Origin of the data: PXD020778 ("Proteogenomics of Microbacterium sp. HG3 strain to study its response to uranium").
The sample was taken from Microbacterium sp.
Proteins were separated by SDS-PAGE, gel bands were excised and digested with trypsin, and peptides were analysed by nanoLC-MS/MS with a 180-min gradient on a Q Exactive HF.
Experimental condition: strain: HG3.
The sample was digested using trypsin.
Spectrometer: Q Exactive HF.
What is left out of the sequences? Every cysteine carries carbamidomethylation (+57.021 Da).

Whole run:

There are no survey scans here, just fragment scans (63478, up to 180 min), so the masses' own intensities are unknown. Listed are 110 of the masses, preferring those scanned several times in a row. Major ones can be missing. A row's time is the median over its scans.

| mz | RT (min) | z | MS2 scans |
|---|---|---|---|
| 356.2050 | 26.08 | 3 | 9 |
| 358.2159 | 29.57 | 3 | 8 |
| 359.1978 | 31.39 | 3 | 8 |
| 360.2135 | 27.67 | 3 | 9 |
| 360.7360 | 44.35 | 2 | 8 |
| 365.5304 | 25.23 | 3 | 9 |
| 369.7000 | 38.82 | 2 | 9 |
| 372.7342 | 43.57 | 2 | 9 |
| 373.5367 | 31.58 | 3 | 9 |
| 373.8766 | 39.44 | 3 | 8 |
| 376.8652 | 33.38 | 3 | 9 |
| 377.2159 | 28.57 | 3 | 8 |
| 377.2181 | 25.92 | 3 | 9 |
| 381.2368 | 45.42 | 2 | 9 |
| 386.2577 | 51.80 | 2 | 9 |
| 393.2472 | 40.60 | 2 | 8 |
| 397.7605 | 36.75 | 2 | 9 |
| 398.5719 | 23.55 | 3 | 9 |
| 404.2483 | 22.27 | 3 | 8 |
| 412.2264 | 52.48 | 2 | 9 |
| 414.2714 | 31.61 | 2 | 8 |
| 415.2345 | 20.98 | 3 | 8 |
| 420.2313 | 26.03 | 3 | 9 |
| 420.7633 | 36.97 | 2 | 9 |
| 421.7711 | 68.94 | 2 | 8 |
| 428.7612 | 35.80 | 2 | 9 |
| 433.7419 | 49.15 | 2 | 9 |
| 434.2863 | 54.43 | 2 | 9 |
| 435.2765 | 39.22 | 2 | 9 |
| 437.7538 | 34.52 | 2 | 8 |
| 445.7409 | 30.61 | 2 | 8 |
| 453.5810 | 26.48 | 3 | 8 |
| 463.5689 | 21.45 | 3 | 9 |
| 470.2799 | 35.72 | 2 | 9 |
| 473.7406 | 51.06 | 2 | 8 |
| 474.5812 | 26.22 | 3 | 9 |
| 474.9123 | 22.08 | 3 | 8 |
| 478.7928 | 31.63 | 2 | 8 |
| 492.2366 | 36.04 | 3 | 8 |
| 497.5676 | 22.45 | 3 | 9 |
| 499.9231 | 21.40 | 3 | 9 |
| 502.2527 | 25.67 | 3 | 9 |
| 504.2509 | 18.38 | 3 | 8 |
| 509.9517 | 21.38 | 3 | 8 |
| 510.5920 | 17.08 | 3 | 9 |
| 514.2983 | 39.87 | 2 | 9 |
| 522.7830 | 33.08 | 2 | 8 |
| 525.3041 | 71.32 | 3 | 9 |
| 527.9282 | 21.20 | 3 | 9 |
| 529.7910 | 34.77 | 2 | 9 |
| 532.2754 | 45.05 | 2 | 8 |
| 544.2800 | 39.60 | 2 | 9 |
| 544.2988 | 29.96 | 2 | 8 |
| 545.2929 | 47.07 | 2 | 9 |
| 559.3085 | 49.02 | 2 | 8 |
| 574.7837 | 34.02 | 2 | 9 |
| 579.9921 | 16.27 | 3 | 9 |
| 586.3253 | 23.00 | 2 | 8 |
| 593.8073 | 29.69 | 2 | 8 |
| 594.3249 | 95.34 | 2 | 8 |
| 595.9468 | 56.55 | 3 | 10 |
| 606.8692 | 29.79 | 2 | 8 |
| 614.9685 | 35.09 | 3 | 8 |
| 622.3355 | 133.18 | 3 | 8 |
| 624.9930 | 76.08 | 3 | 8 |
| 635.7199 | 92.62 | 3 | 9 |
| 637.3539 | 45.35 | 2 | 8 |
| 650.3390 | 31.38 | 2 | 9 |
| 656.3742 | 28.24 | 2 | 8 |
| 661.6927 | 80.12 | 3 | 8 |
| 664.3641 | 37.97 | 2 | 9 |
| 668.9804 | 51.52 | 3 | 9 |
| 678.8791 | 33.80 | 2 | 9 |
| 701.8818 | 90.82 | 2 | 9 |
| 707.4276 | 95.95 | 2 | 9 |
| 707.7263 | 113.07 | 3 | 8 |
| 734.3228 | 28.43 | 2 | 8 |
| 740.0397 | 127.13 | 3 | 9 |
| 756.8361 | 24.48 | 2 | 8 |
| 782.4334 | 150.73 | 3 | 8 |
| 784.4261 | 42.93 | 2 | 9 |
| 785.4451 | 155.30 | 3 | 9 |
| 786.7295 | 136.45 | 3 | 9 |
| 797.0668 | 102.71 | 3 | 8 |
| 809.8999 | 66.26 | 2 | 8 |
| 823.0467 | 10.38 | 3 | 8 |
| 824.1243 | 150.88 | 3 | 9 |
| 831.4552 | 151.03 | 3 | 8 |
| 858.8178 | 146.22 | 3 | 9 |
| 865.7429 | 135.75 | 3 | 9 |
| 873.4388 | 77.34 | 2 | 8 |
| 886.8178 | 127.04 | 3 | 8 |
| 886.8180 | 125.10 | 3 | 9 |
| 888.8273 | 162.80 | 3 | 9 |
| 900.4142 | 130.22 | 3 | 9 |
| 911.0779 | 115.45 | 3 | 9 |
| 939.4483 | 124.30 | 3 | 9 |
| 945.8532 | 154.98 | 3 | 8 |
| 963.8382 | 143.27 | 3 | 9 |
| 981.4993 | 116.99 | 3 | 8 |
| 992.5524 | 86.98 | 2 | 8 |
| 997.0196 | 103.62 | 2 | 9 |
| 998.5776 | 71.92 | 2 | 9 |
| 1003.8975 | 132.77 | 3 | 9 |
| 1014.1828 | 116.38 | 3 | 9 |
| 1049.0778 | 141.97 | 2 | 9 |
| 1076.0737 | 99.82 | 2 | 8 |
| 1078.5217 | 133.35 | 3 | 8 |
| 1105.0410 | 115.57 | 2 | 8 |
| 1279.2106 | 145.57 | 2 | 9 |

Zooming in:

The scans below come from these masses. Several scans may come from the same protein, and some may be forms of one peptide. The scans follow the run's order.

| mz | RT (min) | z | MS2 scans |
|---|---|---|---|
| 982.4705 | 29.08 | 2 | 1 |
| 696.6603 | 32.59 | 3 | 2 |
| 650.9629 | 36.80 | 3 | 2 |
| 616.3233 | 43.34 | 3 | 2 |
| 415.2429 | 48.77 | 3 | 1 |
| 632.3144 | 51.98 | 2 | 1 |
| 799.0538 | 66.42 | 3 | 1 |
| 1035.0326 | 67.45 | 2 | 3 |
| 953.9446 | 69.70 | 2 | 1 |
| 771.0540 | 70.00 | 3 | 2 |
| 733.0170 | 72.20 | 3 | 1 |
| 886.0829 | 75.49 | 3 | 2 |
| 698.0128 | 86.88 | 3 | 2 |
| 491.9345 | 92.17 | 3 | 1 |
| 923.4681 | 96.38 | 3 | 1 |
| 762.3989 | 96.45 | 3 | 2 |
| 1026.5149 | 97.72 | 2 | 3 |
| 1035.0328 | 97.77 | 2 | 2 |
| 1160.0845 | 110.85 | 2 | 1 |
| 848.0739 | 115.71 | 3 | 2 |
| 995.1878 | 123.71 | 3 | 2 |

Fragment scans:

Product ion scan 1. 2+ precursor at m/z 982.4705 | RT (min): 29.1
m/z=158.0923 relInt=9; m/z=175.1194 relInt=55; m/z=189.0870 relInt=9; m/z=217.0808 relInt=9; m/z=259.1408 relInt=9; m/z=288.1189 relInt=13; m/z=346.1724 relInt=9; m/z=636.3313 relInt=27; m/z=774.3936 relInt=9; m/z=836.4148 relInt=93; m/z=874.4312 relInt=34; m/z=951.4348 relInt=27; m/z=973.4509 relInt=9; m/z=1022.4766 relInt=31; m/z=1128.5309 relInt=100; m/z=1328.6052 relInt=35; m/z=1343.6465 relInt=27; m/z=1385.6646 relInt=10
Fragment ions: 158.09 y1-NH3, 175.12 y1, 189.09 a2, 217.08 b2, 259.14 y2-NH3, 288.12 b3, 346.17 y3-NH3, 636.33 y6, 774.39 y15 2+, 836.41 y8, 874.43 y17 2+, 951.43 y9, 973.45 prec-H2O 2+, 1022.48 y10, 1128.53 b11, 1328.61 b13
Candidates, best first:
  TDAEAGQLRADAETTASTR, 90%
From: UPF0182 protein F6W70_05645 (F6W70_05645, A0AAD3ZZE3, Microbacterium maritypicum)

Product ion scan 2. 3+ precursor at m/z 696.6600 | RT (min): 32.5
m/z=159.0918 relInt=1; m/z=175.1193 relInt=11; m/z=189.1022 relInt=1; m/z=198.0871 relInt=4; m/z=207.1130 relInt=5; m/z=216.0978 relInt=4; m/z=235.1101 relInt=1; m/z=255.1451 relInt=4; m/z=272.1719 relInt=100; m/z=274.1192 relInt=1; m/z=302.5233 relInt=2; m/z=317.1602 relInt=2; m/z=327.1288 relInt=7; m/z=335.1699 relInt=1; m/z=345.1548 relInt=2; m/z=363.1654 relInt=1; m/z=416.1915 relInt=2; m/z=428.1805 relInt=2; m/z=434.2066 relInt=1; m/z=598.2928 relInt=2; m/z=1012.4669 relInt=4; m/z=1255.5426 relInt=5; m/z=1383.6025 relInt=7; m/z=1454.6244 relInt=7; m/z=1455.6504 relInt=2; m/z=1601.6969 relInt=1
Fragment ions: 159.09 Imm-W, 175.12 y1, 198.09 b3-H2O, 207.11 int SF-CO, 216.10 b3, 235.11 int SF, 255.15 y2-NH3, 272.17 y2, 327.13 int PND, 335.17 a4, 345.15 b4-H2O, 363.17 b4, 416.19 b5-H2O, 428.18 int TPND, 434.21 b5, 598.29 y5
Candidates, best first:
  AGSFAQQDNRWQTPNDPR, 90%
From: UPF0182 protein F6W70_05645 (F6W70_05645, A0AAD3ZZE3, Microbacterium maritypicum)

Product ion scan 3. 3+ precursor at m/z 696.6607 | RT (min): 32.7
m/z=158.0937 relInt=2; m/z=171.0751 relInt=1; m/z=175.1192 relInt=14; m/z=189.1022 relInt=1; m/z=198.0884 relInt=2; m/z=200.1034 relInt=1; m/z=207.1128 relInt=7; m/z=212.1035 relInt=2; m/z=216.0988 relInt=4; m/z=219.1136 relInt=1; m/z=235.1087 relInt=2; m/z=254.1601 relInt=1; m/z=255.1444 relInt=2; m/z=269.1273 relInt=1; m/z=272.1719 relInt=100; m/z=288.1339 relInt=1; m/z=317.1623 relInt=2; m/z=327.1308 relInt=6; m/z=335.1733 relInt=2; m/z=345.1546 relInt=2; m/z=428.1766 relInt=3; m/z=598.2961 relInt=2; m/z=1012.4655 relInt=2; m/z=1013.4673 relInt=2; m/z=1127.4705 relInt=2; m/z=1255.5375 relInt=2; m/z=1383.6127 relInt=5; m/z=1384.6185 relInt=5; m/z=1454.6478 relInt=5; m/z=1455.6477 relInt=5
The same precursor as scan 2 and at about the same time. Recurring here: that scan's b3, y1, y2 and y5.
Fragment ions: 158.09 y1-NH3, 175.12 y1, 198.09 b3-H2O, 200.10 int AQ, 207.11 int SF-CO, 212.10 int PN, 216.10 b3, 219.11 int FA, 235.11 int SF, 254.16 y2-H2O, 255.14 y2-NH3, 272.17 y2, 327.13 int PND, 345.15 b4-H2O, 428.18 int TPND, 598.30 y5
Candidates, best first:
  AGSFAQQDNRWQTPNDPR, 90%
From: UPF0182 protein F6W70_05645 (F6W70_05645, A0AAD3ZZE3, Microbacterium maritypicum)

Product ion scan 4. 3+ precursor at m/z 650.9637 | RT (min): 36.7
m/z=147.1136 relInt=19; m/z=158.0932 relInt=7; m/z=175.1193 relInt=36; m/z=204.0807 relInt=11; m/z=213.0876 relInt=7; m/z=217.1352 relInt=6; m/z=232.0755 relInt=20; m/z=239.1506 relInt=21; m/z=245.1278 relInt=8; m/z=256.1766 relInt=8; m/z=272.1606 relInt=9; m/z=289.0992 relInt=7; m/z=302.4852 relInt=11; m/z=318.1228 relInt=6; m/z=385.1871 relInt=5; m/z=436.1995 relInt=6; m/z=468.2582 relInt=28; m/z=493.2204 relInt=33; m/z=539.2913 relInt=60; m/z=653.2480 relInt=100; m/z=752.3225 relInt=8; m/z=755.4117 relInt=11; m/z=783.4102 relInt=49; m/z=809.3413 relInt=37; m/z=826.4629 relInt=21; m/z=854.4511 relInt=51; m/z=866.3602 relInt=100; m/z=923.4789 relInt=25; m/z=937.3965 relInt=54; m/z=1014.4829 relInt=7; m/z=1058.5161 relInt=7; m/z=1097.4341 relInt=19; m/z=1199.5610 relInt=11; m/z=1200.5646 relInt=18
Fragment ions: 158.09 y1-NH3, 175.12 y1, 204.08 int AC-CO, 213.09 int PD, 217.14 int PF-CO, 232.08 int AC, 239.15 b2-NH3, 245.13 int PF, 256.18 b2, 318.12 y2-NH3, 436.20 y3, 468.26 b4, 493.22 y4, 539.29 b5, 653.25 y5, 752.32 y6, 783.41 b7, 809.34 y7, 854.45 b8, 866.36 y8, 937.40 y9, 1014.48 b9, 1097.43 y10, 1199.56 b12
Candidates, best first:
  VRPDAPFACAGGVCGTCR, 99%
From: Phenylacetate-CoA oxygenase/reductase subunit PaaK (paaK, A0AAD3ZY30, Microbacterium maritypicum)

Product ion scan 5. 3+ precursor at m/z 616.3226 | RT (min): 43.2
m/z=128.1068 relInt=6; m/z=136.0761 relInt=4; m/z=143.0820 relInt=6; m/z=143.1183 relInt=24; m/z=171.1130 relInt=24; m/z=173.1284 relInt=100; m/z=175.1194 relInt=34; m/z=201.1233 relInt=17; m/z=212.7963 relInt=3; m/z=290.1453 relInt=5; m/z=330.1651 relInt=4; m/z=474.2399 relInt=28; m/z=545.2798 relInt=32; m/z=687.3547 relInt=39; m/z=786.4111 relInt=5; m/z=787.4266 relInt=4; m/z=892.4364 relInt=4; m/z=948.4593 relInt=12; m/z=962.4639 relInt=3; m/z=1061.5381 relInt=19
Fragment ions: 136.08 Imm-Y, 143.08 int AA, 143.12 a2, 171.11 b2, 175.12 y1, 474.24 y4, 545.28 y5, 687.35 y7, 948.46 b9, 1061.54 b10
Candidates, best first:
  VAVYTHGYGLVAAAGNQR, 90%
From: UPF0182 protein F6W70_05645 (F6W70_05645, A0AAD3ZZE3, Microbacterium maritypicum)

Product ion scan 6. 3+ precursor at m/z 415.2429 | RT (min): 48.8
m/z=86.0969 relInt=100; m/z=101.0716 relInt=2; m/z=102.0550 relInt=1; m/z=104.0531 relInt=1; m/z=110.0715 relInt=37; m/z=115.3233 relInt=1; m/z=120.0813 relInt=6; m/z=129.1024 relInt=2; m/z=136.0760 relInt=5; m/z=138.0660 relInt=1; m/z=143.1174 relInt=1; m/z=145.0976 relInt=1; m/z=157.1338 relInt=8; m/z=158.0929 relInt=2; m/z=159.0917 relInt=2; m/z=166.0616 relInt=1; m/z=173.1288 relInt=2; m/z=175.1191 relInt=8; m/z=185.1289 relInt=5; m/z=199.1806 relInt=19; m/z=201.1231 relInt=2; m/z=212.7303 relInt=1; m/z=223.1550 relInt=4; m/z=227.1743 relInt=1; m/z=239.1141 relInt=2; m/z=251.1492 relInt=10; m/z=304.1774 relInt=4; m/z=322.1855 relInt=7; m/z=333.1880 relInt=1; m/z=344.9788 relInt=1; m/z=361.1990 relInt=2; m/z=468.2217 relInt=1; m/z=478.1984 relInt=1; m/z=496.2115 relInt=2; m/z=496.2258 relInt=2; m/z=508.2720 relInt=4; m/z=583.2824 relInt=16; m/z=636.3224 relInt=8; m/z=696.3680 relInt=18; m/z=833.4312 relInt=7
Fragment ions: 86.10 Imm-L/I, 110.07 Imm-H, 136.08 Imm-Y, 157.13 int IA-CO, 158.09 y1-NH3, 173.13 int LS-CO, 175.12 y1, 185.13 int IA, 199.18 a2, 201.12 int LS, 223.16 int IH-CO, 227.17 b2, 251.15 int IH, 322.19 int AIH, 333.19 y3, 583.28 y5, 696.37 y6, 833.43 y7
Candidates, best first:
  IIAIHLSYASR, 99%
From: Fumarylacetoacetate hydrolase family protein (PWF71_04960, A0AAJ5VD74, Microbacterium maritypicum)

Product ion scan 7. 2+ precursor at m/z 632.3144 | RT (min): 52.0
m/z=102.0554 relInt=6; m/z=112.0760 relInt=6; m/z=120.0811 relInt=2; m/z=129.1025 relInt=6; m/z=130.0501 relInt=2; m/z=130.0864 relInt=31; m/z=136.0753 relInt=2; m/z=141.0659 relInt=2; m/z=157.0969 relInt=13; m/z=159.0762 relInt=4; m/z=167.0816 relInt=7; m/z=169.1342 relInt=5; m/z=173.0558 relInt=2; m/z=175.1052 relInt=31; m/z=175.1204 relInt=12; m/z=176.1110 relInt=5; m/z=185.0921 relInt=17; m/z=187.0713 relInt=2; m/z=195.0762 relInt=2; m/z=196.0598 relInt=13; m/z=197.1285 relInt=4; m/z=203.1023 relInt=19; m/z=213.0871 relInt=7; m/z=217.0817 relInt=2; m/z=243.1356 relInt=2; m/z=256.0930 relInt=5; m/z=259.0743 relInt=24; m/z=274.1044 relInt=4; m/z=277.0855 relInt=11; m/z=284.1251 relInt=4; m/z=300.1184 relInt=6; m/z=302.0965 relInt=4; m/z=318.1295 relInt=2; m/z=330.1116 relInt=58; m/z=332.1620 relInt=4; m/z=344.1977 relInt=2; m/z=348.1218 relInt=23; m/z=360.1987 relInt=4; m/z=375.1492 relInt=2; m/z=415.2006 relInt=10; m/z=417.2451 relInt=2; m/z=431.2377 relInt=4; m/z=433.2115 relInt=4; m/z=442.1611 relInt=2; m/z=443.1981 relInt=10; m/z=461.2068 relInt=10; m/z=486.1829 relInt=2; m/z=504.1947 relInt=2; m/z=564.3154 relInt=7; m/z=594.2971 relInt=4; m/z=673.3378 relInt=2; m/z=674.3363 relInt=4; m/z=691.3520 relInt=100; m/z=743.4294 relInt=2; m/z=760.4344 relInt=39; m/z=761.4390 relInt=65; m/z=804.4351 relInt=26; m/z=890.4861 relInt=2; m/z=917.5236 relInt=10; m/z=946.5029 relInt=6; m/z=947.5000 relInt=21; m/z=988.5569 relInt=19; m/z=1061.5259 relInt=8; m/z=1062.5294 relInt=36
Fragment ions: 102.06 Imm-E, 120.08 Imm-F, 175.11 a2, 175.12 y1, 185.09 b2-H2O, 203.10 b2, 256.09 int TDG-H2O, 274.10 int TDG, 284.13 int GEP, 300.12 b3-H2O, 302.10 int DGE, 318.13 b3, 344.20 int PVF, 375.15 b4, 417.25 y3, 486.18 b5-H2O, 504.19 b5, 564.32 y4, 760.43 y6, 946.50 y8, 1061.53 y9
Candidates, best first:
  TTDGEPVFLER, 99%
From: UPF0182 protein F6W70_05645 (F6W70_05645, A0AAD3ZZE3, Microbacterium maritypicum)
Another precursor seems to contribute: EM(+15.99)ALLPYAGAGR, 2+, precursor 632.82. Ions: 277.09 b2, 348.12 b3, 360.20 y4, 431.24 y5, 461.21 b4, 594.30 y6, 691.35 y7, 804.44 y8, 917.52 y9, 988.56 y10

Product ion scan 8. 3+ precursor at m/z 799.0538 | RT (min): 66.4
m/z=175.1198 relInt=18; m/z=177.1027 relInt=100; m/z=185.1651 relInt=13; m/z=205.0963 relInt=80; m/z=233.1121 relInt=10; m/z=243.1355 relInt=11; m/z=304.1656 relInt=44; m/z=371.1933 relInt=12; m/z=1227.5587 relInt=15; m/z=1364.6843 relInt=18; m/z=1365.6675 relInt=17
Fragment ions: 177.10 a2, 205.10 b2, 233.11 y2, 304.17 b3, 1364.68 y12
Candidates, best first:
  GFVLTCQSHPTSDRVVVDYDV via the M+1 peak, 60%
From: Phenylacetate-CoA oxygenase/reductase subunit PaaK (paaK, A0AAD3ZY30, Microbacterium maritypicum), if the peptide is right

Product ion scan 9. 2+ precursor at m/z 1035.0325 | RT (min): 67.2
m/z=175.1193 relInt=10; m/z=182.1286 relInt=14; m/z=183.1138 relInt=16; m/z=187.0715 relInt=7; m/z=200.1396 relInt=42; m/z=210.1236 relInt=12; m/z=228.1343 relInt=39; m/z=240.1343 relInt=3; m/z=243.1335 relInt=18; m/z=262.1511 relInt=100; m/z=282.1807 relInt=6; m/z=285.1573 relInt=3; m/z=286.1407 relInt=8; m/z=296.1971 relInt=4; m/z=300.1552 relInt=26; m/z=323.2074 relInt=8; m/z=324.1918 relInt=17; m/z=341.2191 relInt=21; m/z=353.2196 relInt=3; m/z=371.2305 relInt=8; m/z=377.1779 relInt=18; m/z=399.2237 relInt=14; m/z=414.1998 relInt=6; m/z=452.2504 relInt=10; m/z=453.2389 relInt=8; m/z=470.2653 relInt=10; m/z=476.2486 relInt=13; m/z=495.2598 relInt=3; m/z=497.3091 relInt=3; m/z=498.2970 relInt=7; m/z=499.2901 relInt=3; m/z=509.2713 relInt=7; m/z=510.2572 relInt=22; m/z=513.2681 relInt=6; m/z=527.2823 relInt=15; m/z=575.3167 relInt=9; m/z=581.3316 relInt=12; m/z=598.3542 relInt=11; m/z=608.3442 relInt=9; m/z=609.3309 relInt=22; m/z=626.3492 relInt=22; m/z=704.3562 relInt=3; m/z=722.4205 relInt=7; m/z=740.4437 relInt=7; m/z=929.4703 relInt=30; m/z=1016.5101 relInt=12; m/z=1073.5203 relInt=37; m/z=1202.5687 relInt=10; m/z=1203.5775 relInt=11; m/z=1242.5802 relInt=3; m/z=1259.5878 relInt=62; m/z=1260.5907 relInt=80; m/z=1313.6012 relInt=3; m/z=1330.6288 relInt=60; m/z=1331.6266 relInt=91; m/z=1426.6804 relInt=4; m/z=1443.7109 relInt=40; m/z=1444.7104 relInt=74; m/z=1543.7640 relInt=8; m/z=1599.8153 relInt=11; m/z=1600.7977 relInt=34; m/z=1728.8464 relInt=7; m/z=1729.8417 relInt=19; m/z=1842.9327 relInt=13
Fragment ions: 175.12 y1, 187.07 int EG, 200.14 a2, 210.12 b2-H2O, 228.13 b2, 243.13 int LE, 262.15 y2, 286.14 int EGV, 300.16 int LEG, 323.21 b3-H2O, 324.19 b3-NH3, 341.22 b3, 377.18 y3, 399.22 int VLEG, 452.25 b4-H2O, 453.24 b4-NH3, 470.27 b4, 476.25 y4, 499.29 a5, 509.27 b5-H2O, 510.26 b5-NH3, 527.28 b5, 575.32 y5, 598.35 a6, 608.34 b6-H2O, 609.33 b6-NH3, 626.35 b6, 704.36 y6, 929.47 y8, 1016.51 y9, 1073.52 y10, 1202.57 y11, 1203.58 y11 13C, 1259.59 y12, 1260.59 y12 13C, 1313.60 y13-NH3, 1330.63 y13, 1331.63 y13 13C, 1426.68 y14-NH3, 1443.71 y14, 1599.82 y16, 1728.85 y17
Candidates, best first:
  QVLEGVIAGEGSPQEVVDSR, 99%

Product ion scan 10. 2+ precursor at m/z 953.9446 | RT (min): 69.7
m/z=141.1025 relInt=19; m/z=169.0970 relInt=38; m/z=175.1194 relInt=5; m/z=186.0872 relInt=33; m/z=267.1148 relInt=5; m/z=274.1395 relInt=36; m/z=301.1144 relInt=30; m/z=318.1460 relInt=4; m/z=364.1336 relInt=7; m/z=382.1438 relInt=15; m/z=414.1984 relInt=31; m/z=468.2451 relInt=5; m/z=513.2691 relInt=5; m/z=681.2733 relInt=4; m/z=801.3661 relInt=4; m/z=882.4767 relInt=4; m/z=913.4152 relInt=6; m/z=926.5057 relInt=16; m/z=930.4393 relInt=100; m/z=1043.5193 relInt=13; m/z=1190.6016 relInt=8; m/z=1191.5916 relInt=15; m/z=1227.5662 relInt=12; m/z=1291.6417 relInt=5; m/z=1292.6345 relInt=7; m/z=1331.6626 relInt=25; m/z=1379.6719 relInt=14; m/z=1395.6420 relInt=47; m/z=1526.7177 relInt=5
Fragment ions: 175.12 y1, 186.09 int GAG, 318.15 b3-CH4SO, 364.13 b3-H2O, 382.14 b3, 913.42 y10-NH3, 930.44 y10, 1043.52 y11, 1190.60 y12, 1291.64 y13, 1292.63 y13 13C
Candidates, best first:
  FSM(+15.99)FSTFIPNSQGAGGSR, 90%
From: UPF0182 protein F6W70_05645 (F6W70_05645, A0AAD3ZZE3, Microbacterium maritypicum)

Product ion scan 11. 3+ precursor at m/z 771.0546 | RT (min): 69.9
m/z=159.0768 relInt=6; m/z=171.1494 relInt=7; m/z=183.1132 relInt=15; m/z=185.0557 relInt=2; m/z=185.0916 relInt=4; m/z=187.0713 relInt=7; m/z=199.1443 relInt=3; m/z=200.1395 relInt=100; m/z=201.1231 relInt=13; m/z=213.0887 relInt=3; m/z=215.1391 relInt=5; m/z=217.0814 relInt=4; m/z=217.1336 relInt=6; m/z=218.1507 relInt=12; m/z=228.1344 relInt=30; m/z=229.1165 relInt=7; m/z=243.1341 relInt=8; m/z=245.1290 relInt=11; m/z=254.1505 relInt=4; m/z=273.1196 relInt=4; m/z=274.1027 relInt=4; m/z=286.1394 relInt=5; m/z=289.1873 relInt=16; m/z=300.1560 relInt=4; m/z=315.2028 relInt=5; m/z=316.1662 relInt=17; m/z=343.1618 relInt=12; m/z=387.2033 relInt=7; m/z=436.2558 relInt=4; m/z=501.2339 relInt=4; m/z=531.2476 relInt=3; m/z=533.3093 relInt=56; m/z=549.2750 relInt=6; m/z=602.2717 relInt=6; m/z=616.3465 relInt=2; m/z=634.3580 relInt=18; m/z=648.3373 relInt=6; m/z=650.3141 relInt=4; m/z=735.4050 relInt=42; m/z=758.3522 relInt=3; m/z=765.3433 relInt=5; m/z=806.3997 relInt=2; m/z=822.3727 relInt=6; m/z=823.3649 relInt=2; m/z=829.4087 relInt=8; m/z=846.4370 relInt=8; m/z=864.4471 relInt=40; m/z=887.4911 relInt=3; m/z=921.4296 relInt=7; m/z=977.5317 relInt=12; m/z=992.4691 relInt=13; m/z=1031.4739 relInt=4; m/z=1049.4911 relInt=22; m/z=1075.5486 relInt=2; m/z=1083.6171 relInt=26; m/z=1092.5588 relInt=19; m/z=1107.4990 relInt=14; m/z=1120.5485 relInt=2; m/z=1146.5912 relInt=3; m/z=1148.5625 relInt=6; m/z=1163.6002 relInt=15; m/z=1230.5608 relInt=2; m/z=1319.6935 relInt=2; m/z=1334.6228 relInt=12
Fragment ions: 159.08 int GT, 187.07 int AD, 200.14 a2, 201.12 y2-NH3, 215.14 int LE-CO, 217.13 int PF-CO, 218.15 y2, 228.13 b2, 229.12 int ID, 243.13 int LE, 245.13 int PF, 274.10 int DGT, 286.14 int IDG, 289.19 y3, 300.16 int ADL, 316.17 int PFA, 343.16 b3, 387.20 int PFAA, 436.26 y4, 501.23 b5, 533.31 y5, 616.35 y6-H2O, 634.36 y6, 735.41 y7, 829.41 b8, 846.44 y8-H2O, 864.45 y8, 977.53 y9, 992.47 b9, 1031.47 b10-H2O, 1049.49 b10, 1092.56 y10, 1148.56 b11, 1163.60 y11, 1319.69 y13, 1334.62 b13
Candidates, best first:
  NIDGTKEAYGVADLETTPFAAK, 99%
From: UPF0182 protein F6W70_05645 (F6W70_05645, A0AAD3ZZE3, Microbacterium maritypicum)

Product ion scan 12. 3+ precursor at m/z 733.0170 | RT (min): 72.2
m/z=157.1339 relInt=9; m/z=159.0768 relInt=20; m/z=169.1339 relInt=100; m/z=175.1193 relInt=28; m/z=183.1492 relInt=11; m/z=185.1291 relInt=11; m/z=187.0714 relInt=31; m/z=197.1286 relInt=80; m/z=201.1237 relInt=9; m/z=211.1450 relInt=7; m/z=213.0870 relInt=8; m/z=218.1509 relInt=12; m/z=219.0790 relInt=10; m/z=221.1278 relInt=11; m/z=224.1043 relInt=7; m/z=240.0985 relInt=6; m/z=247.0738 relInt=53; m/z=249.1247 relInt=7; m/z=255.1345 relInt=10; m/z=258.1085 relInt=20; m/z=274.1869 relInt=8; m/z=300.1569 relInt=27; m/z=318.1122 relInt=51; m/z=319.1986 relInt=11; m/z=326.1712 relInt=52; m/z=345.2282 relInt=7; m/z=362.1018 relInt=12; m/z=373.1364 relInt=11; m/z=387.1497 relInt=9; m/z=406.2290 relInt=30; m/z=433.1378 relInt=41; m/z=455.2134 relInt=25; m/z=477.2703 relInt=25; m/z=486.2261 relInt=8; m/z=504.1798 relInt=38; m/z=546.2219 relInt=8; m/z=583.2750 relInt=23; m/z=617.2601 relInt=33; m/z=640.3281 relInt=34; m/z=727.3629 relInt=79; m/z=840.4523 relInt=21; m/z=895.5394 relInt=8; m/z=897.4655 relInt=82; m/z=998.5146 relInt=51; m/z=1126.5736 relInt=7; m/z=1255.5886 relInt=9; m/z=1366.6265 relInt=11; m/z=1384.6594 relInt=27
Fragment ions: 157.13 int AL-CO, 159.08 a2, 169.13 int PV-CO, 183.15 int LP-CO, 185.13 int AL, 187.07 b2, 197.13 int PV, 201.12 y2-NH3, 211.15 int LP, 218.15 y2, 219.08 int DM-CO, 240.10 int EQ-H2O, 247.07 int DM, 258.11 int EQ, 300.16 int DAL, 318.11 b3, 319.20 y3, 326.17 int PVE, 362.10 int DMD, 387.15 int EEQ, 406.23 y4, 433.14 b4, 455.21 int PVEE, 477.27 y5, 504.18 b5, 583.28 int PVEEQ, 617.26 b6, 640.33 y6, 727.36 y7, 840.45 y8, 897.47 y9, 998.51 y10, 1126.57 y11, 1384.66 y13
Candidates, best first:
  ADMDALPVEEQTGLSYASTAK, 99%
From: Amidohydrolase (PWF71_02075, A0AAJ5VC13, Microbacterium maritypicum)

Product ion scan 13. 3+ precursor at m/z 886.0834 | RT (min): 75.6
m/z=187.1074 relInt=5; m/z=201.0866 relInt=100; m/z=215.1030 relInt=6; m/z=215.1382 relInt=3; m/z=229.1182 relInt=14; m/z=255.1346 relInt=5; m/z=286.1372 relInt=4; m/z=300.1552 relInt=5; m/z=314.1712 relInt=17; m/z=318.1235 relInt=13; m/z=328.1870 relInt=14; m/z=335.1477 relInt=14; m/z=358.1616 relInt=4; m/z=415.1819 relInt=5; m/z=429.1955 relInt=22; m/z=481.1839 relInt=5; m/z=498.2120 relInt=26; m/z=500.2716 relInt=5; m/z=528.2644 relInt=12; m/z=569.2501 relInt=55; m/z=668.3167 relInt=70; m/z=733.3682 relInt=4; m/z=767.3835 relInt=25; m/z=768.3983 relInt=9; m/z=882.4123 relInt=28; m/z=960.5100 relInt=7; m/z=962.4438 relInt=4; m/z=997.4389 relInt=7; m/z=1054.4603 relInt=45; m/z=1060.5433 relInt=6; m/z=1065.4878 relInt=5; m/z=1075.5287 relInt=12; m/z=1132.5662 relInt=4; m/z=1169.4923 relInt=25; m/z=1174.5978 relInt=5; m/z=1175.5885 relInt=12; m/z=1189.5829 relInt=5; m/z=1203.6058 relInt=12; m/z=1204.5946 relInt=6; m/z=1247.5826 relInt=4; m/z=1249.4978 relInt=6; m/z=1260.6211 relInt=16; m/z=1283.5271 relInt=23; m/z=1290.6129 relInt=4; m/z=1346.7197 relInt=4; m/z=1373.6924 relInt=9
Fragment ions: 187.11 int DV-CO, 201.09 b2, 215.10 int DV, 229.12 int LD, 314.17 b3, 318.12 y2-NH3, 328.19 int LDV, 335.15 y2, 358.16 int ELD, 429.20 b4, 481.18 y3-NH3, 498.21 y3, 500.27 a5, 528.26 b5, 569.25 y4, 668.32 y5, 767.38 y6, 882.41 y7, 960.51 b8, 997.44 y8, 1054.46 y9, 1075.53 b9, 1132.57 b10, 1169.49 y10, 1203.61 b11, 1260.62 b12, 1283.53 y11, 1373.69 b13
Candidates, best first:
  AELDVIYRDGAGLNDGDDVVAYCR, 99%

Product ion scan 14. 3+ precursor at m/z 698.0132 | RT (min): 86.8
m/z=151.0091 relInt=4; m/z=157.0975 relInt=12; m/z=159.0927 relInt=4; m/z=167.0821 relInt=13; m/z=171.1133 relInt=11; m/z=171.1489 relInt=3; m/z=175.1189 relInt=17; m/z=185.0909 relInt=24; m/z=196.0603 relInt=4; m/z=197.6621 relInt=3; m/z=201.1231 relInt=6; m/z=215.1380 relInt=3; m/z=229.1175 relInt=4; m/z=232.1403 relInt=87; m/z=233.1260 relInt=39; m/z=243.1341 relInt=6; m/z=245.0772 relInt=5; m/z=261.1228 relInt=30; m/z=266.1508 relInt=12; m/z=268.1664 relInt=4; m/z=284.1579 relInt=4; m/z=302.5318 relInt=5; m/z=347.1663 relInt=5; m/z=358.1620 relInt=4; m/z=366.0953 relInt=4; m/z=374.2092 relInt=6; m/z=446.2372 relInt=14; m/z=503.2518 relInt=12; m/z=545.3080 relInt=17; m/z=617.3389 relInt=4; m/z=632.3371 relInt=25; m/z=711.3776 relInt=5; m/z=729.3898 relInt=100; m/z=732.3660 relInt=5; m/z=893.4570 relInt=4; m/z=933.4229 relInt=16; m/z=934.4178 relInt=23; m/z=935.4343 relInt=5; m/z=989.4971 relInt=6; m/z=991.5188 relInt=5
Fragment ions: 157.10 int PS-CO, 167.08 int PS-H2O, 171.11 b2, 175.12 y1, 185.09 int PS, 201.12 int LD-CO, 215.14 int LE-CO, 229.12 int LD, 232.14 y2, 243.13 int LE, 261.12 int PY, 268.17 b3, 347.17 y3, 358.16 int ELD, 374.21 int PYL, 446.24 y4, 503.25 int PYLE, 545.31 y5, 632.34 y6, 711.38 y7-H2O, 729.39 y7, 989.50 y9
Candidates, best first:
  VAPYLELDSDPYPSVVDGR, 99%
From: UPF0182 protein F6W70_05645 (F6W70_05645, A0AAD3ZZE3, Microbacterium maritypicum)

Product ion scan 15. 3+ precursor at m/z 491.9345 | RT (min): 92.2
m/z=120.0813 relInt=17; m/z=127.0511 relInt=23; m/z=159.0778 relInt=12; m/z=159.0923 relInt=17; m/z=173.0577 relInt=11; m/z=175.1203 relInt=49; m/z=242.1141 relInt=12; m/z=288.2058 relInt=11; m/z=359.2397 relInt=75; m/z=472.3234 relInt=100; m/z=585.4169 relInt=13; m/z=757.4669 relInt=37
Fragment ions: 159.08 int TG, 173.06 b2, 175.12 y1, 288.21 y2, 359.24 y3, 472.32 y4, 585.42 y5, 757.47 y7
Candidates, best first:
  GDATTGTLGDILALR, 99%
From: Fumarylacetoacetate hydrolase family protein (PWF71_04960, A0AAJ5VD74, Microbacterium maritypicum)

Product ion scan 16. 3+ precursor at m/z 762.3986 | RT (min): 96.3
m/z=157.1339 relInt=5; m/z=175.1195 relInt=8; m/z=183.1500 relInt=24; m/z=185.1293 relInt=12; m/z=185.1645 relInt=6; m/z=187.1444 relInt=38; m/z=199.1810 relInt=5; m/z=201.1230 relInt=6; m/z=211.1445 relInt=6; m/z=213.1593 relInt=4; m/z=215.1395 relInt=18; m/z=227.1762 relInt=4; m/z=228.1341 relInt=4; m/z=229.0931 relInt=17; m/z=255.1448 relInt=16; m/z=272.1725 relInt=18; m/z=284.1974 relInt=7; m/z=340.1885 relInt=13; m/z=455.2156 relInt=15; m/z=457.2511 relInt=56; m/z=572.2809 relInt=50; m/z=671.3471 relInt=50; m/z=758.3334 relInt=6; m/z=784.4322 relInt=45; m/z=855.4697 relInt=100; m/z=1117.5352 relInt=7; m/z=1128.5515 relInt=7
Fragment ions: 157.13 int AL-CO, 175.12 y1, 183.15 int PL-CO, 185.13 int AL, 185.16 int LV-CO, 187.14 a2, 201.12 int SI, 211.14 int PL, 213.16 int LV, 215.14 b2, 228.13 int IN, 229.09 int NN, 255.14 y2-NH3, 272.17 y2, 284.20 a3, 340.19 int PLE, 455.22 int PLED, 457.25 y4, 572.28 y5, 671.35 y6, 784.43 y7, 855.47 y8
Candidates, best first:
  LTPLEDSFSINNVALVDGQPR, 90%

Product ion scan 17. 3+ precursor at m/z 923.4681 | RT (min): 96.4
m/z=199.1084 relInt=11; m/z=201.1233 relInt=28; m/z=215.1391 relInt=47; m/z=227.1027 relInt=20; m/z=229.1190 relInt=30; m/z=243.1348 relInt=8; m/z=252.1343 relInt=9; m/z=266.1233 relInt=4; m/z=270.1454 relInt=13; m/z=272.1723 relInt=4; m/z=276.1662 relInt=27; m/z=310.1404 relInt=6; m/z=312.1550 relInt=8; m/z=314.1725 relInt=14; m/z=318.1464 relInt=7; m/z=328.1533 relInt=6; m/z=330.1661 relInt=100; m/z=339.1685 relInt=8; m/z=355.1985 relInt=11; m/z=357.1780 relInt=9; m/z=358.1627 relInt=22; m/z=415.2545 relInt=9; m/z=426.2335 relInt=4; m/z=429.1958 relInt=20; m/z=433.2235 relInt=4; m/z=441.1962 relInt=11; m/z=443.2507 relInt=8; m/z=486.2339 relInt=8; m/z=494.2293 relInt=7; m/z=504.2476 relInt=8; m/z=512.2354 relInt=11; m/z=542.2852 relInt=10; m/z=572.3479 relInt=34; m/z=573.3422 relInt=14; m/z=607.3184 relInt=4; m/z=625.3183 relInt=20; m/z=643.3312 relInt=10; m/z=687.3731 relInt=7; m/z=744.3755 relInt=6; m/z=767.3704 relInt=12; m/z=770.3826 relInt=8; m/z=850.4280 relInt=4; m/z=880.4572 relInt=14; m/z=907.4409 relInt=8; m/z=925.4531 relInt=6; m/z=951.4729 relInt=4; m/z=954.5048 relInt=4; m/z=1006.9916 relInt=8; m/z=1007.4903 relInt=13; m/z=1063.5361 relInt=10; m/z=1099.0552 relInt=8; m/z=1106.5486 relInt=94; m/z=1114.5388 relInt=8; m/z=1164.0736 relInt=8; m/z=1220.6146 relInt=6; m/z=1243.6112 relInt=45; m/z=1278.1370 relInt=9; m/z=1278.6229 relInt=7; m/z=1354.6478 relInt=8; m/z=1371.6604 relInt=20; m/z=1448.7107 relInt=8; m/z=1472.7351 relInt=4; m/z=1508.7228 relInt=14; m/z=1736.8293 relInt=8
Fragment ions: 199.11 int PE-CO, 201.12 int LS, 215.14 b2, 227.10 int PE, 229.12 int ID, 243.13 int LE, 266.12 int HQ, 276.17 y2, 312.16 b3-H2O, 314.17 int LEA, 330.17 b3, 358.16 int DLE, 415.25 a4, 429.20 int DLEA, 443.25 b4, 625.32 b6-H2O, 643.33 b6, 767.37 y6, 880.46 y7, 925.45 y15 2+, 1006.99 y16 2+, 1007.49 y16 2+ 13C, 1063.54 y17 2+, 1099.06 y18 2+, 1106.55 y9, 1243.61 y10, 1354.65 y11-NH3, 1371.66 y11, 1508.72 y12, 1736.83 y14
Candidates, best first:
  TIDLEALYIDLHQHPELSFQETR, 99%
From: Amidohydrolase (PWF71_02075, A0AAJ5VC13, Microbacterium maritypicum)

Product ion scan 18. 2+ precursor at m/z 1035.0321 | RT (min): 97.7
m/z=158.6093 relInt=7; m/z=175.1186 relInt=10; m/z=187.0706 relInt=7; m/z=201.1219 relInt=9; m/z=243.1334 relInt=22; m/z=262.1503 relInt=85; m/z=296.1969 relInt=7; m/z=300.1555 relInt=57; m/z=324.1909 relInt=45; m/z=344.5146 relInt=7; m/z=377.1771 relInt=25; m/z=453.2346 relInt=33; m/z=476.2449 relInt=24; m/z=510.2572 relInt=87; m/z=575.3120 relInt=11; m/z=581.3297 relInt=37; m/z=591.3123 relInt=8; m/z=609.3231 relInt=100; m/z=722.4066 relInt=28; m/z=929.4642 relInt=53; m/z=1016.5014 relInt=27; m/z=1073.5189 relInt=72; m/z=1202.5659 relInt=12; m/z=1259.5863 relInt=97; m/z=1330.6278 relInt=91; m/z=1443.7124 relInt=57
The same precursor as scan 9, but 30 min later. Shared peaks include that scan's y5, y8, y9, y10, y11, y12, y13 and y14.
Fragment ions: 175.12 y1, 187.07 int EG, 243.13 int LE, 262.15 y2, 300.16 int LEG, 324.19 b3-NH3, 377.18 y3, 453.23 b4-NH3, 476.24 y4, 510.26 b5-NH3, 575.31 y5, 609.32 b6-NH3, 722.41 b7-NH3, 929.46 y8, 1016.50 y9, 1073.52 y10, 1202.57 y11, 1259.59 y12, 1330.63 y13, 1443.71 y14
Candidates, best first:
  QVLEGVIAGEGSPQEVVDSR, 99%

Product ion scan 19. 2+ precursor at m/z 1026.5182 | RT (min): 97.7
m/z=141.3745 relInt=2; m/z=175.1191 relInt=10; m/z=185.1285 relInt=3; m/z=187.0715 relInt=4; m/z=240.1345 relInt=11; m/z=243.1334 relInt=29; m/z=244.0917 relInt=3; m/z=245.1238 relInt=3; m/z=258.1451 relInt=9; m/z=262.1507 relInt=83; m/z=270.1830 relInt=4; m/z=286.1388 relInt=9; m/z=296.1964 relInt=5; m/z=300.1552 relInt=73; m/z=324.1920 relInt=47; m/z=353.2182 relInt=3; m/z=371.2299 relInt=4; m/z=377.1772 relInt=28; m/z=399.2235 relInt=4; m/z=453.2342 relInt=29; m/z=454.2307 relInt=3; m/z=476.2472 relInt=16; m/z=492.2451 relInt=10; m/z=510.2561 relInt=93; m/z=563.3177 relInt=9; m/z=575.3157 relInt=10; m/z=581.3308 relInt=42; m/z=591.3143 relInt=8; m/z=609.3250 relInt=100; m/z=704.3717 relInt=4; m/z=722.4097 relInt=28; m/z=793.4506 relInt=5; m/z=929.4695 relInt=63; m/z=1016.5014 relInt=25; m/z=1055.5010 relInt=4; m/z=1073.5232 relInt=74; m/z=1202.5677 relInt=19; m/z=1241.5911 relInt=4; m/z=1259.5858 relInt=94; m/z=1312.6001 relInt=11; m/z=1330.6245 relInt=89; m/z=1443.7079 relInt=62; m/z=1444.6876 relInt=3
Compared with scan 18, this peptide measures about 17.03 Da lighter. The peaks in common include that scan's y5, y8, y9, y10, y11, y12, y13 and y14.
Fragment ions: 175.12 y1, 185.13 int IA, 187.07 int EG, 243.13 int LE, 244.09 int GEG, 245.12 y2-NH3, 262.15 y2, 270.18 int GVI, 286.14 int EGV, 296.20 a3, 300.16 int LEG, 324.19 b3, 377.18 y3, 399.22 int VLEG, 453.23 b4, 454.23 int PQEV, 476.25 y4, 492.25 b5-H2O, 510.26 b5, 575.32 y5, 581.33 a6, 591.31 b6-H2O, 609.33 b6, 722.41 b7, 793.45 b8, 929.47 y8, 1016.50 y9, 1073.52 y10, 1202.57 y11, 1259.59 y12, 1330.62 y13, 1443.71 y14
Candidates, best first:
  (-17.03)-QVLEGVIAGEGSPQEVVDSR, 99%

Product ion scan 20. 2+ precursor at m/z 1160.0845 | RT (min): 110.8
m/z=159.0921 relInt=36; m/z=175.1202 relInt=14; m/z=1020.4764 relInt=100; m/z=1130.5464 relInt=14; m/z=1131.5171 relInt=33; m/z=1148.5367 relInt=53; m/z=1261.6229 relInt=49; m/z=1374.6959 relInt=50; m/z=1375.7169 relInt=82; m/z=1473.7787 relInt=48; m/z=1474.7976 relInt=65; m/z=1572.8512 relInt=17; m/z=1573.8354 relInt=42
Fragment ions: 159.09 Imm-W, 175.12 y1, 1020.48 y10, 1131.52 y11-NH3, 1148.54 y11, 1261.62 y12, 1374.70 y13, 1473.78 y14, 1572.85 y15
Candidates, best first:
  SDWSGTLVVLIQPAEEYGAGAR, 90%
From: Amidohydrolase (PWF71_02075, A0AAJ5VC13, Microbacterium maritypicum)

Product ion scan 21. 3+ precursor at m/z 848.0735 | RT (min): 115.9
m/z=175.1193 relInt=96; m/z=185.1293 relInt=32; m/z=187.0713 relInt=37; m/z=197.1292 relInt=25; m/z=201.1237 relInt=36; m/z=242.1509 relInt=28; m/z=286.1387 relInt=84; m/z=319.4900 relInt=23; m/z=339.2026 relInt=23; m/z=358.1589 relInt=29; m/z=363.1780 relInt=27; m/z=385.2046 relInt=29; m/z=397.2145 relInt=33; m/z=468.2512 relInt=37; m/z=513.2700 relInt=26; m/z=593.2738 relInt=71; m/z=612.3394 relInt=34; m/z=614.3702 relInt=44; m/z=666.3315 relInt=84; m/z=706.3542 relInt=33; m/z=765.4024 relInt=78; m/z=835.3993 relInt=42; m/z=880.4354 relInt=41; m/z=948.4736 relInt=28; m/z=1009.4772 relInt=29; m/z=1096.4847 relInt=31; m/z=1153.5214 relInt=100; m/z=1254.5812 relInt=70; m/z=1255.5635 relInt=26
Fragment ions: 175.12 y1, 185.13 b2, 242.15 b3, 513.27 b6, 612.34 b7, 666.33 y5, 765.40 y6, 880.44 y7, 1009.48 y8, 1153.52 y10, 1254.58 y11
Candidates, best first:
  ALGEAAVIDPGM(+15.99)FTGSEDVSWFAR, 99%
From: Amidohydrolase (PWF71_02075, A0AAJ5VC13, Microbacterium maritypicum)
Another precursor seems to contribute: EGVVTVEESQTFGTELELTEGMR, 3+, precursor 847.74. Ions: 187.07 b2, 286.14 b3, 593.27 y5, 706.35 y6, 835.40 y7

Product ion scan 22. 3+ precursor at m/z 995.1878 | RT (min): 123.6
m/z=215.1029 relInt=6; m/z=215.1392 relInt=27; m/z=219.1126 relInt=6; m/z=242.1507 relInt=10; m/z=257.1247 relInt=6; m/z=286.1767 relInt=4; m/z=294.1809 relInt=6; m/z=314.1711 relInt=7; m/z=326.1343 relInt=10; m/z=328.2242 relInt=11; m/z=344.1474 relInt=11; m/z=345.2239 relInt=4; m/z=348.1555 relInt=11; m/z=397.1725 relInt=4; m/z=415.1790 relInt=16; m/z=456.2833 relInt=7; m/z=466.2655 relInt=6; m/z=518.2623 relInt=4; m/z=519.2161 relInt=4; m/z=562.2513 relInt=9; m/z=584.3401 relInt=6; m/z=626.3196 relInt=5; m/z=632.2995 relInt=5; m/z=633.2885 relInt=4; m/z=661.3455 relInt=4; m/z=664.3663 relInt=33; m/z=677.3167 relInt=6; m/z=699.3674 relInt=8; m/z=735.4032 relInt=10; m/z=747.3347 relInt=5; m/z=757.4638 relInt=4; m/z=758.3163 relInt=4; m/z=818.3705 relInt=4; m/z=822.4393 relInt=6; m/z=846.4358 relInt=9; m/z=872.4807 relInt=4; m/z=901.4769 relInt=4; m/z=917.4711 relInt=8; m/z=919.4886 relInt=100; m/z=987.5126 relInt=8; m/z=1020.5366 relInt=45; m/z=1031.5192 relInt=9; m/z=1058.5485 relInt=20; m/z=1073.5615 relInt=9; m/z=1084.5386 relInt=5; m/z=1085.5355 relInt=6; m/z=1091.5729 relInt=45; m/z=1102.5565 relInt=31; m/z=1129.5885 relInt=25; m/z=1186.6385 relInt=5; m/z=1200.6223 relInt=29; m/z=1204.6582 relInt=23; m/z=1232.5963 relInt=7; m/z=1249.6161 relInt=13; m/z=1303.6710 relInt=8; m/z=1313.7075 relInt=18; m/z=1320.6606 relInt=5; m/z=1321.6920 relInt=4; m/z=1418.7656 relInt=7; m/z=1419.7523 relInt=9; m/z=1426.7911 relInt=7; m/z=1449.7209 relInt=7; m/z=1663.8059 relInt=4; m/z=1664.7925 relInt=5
Fragment ions: none made
Candidates, best first: no confident match

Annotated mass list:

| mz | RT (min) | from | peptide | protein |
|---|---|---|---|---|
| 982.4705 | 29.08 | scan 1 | TDAEAGQLRADAETTASTR | UPF0182 protein F6W70_05645 (A0AAD3ZZE3) |
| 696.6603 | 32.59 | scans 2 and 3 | AGSFAQQDNRWQTPNDPR | UPF0182 protein F6W70_05645 (A0AAD3ZZE3) |
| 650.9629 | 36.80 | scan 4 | VRPDAPFACAGGVCGTCR | paaK |
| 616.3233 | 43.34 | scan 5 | VAVYTHGYGLVAAAGNQR | UPF0182 protein F6W70_05645 (A0AAD3ZZE3) |
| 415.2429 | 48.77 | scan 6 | IIAIHLSYASR | Fumarylacetoacetate hydrolase family protein (A0AAJ5VD74) |
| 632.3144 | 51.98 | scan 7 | TTDGEPVFLER | UPF0182 protein F6W70_05645 (A0AAD3ZZE3) |
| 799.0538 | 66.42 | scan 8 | GFVLTCQSHPTSDRVVVDYDV via the M+1 peak (uncertain) | paaK, if the peptide is right |
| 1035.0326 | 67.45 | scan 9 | QVLEGVIAGEGSPQEVVDSR | - |
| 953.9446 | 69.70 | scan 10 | FSM(+15.99)FSTFIPNSQGAGGSR | UPF0182 protein F6W70_05645 (A0AAD3ZZE3) |
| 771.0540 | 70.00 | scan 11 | NIDGTKEAYGVADLETTPFAAK | UPF0182 protein F6W70_05645 (A0AAD3ZZE3) |
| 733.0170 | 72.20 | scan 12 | ADMDALPVEEQTGLSYASTAK | Amidohydrolase (A0AAJ5VC13) |
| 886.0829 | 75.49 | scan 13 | AELDVIYRDGAGLNDGDDVVAYCR | - |
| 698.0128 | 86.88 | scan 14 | VAPYLELDSDPYPSVVDGR | UPF0182 protein F6W70_05645 (A0AAD3ZZE3) |
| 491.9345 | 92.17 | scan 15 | GDATTGTLGDILALR | Fumarylacetoacetate hydrolase family protein (A0AAJ5VD74) |
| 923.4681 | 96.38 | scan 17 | TIDLEALYIDLHQHPELSFQETR | Amidohydrolase (A0AAJ5VC13) |
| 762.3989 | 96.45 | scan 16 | LTPLEDSFSINNVALVDGQPR | - |
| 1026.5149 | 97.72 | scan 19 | (-17.03)-QVLEGVIAGEGSPQEVVDSR | - |
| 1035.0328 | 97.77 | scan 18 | QVLEGVIAGEGSPQEVVDSR | - |
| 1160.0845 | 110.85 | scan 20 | SDWSGTLVVLIQPAEEYGAGAR | Amidohydrolase (A0AAJ5VC13) |
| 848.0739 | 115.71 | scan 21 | ALGEAAVIDPGM(+15.99)FTGSEDVSWFAR | Amidohydrolase (A0AAJ5VC13) |
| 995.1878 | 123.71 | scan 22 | no label | - |

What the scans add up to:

- Scans 1, 2, 3, 5, 7, 10, 11 and 14: 7 peptides of UPF0182 protein F6W70_05645 (F6W70_05645, A0AAD3ZZE3, Microbacterium maritypicum). These scans cover residues 324-364, 427-455, 563-581, 699-716 and 739-756 of its 970 residues.
- Scans 6 and 15: 2 peptides of Fumarylacetoacetate hydrolase family protein (PWF71_04960, A0AAJ5VD74, Microbacterium maritypicum). These scans cover residues 33-43 and 367-381 of its 511 residues.
- Scans 12, 17, 20 and 21: 4 peptides of Amidohydrolase (PWF71_02075, A0AAJ5VC13, Microbacterium maritypicum). These scans cover residues 2-24, 65-85, 121-142 and 317-340 of its 404 residues.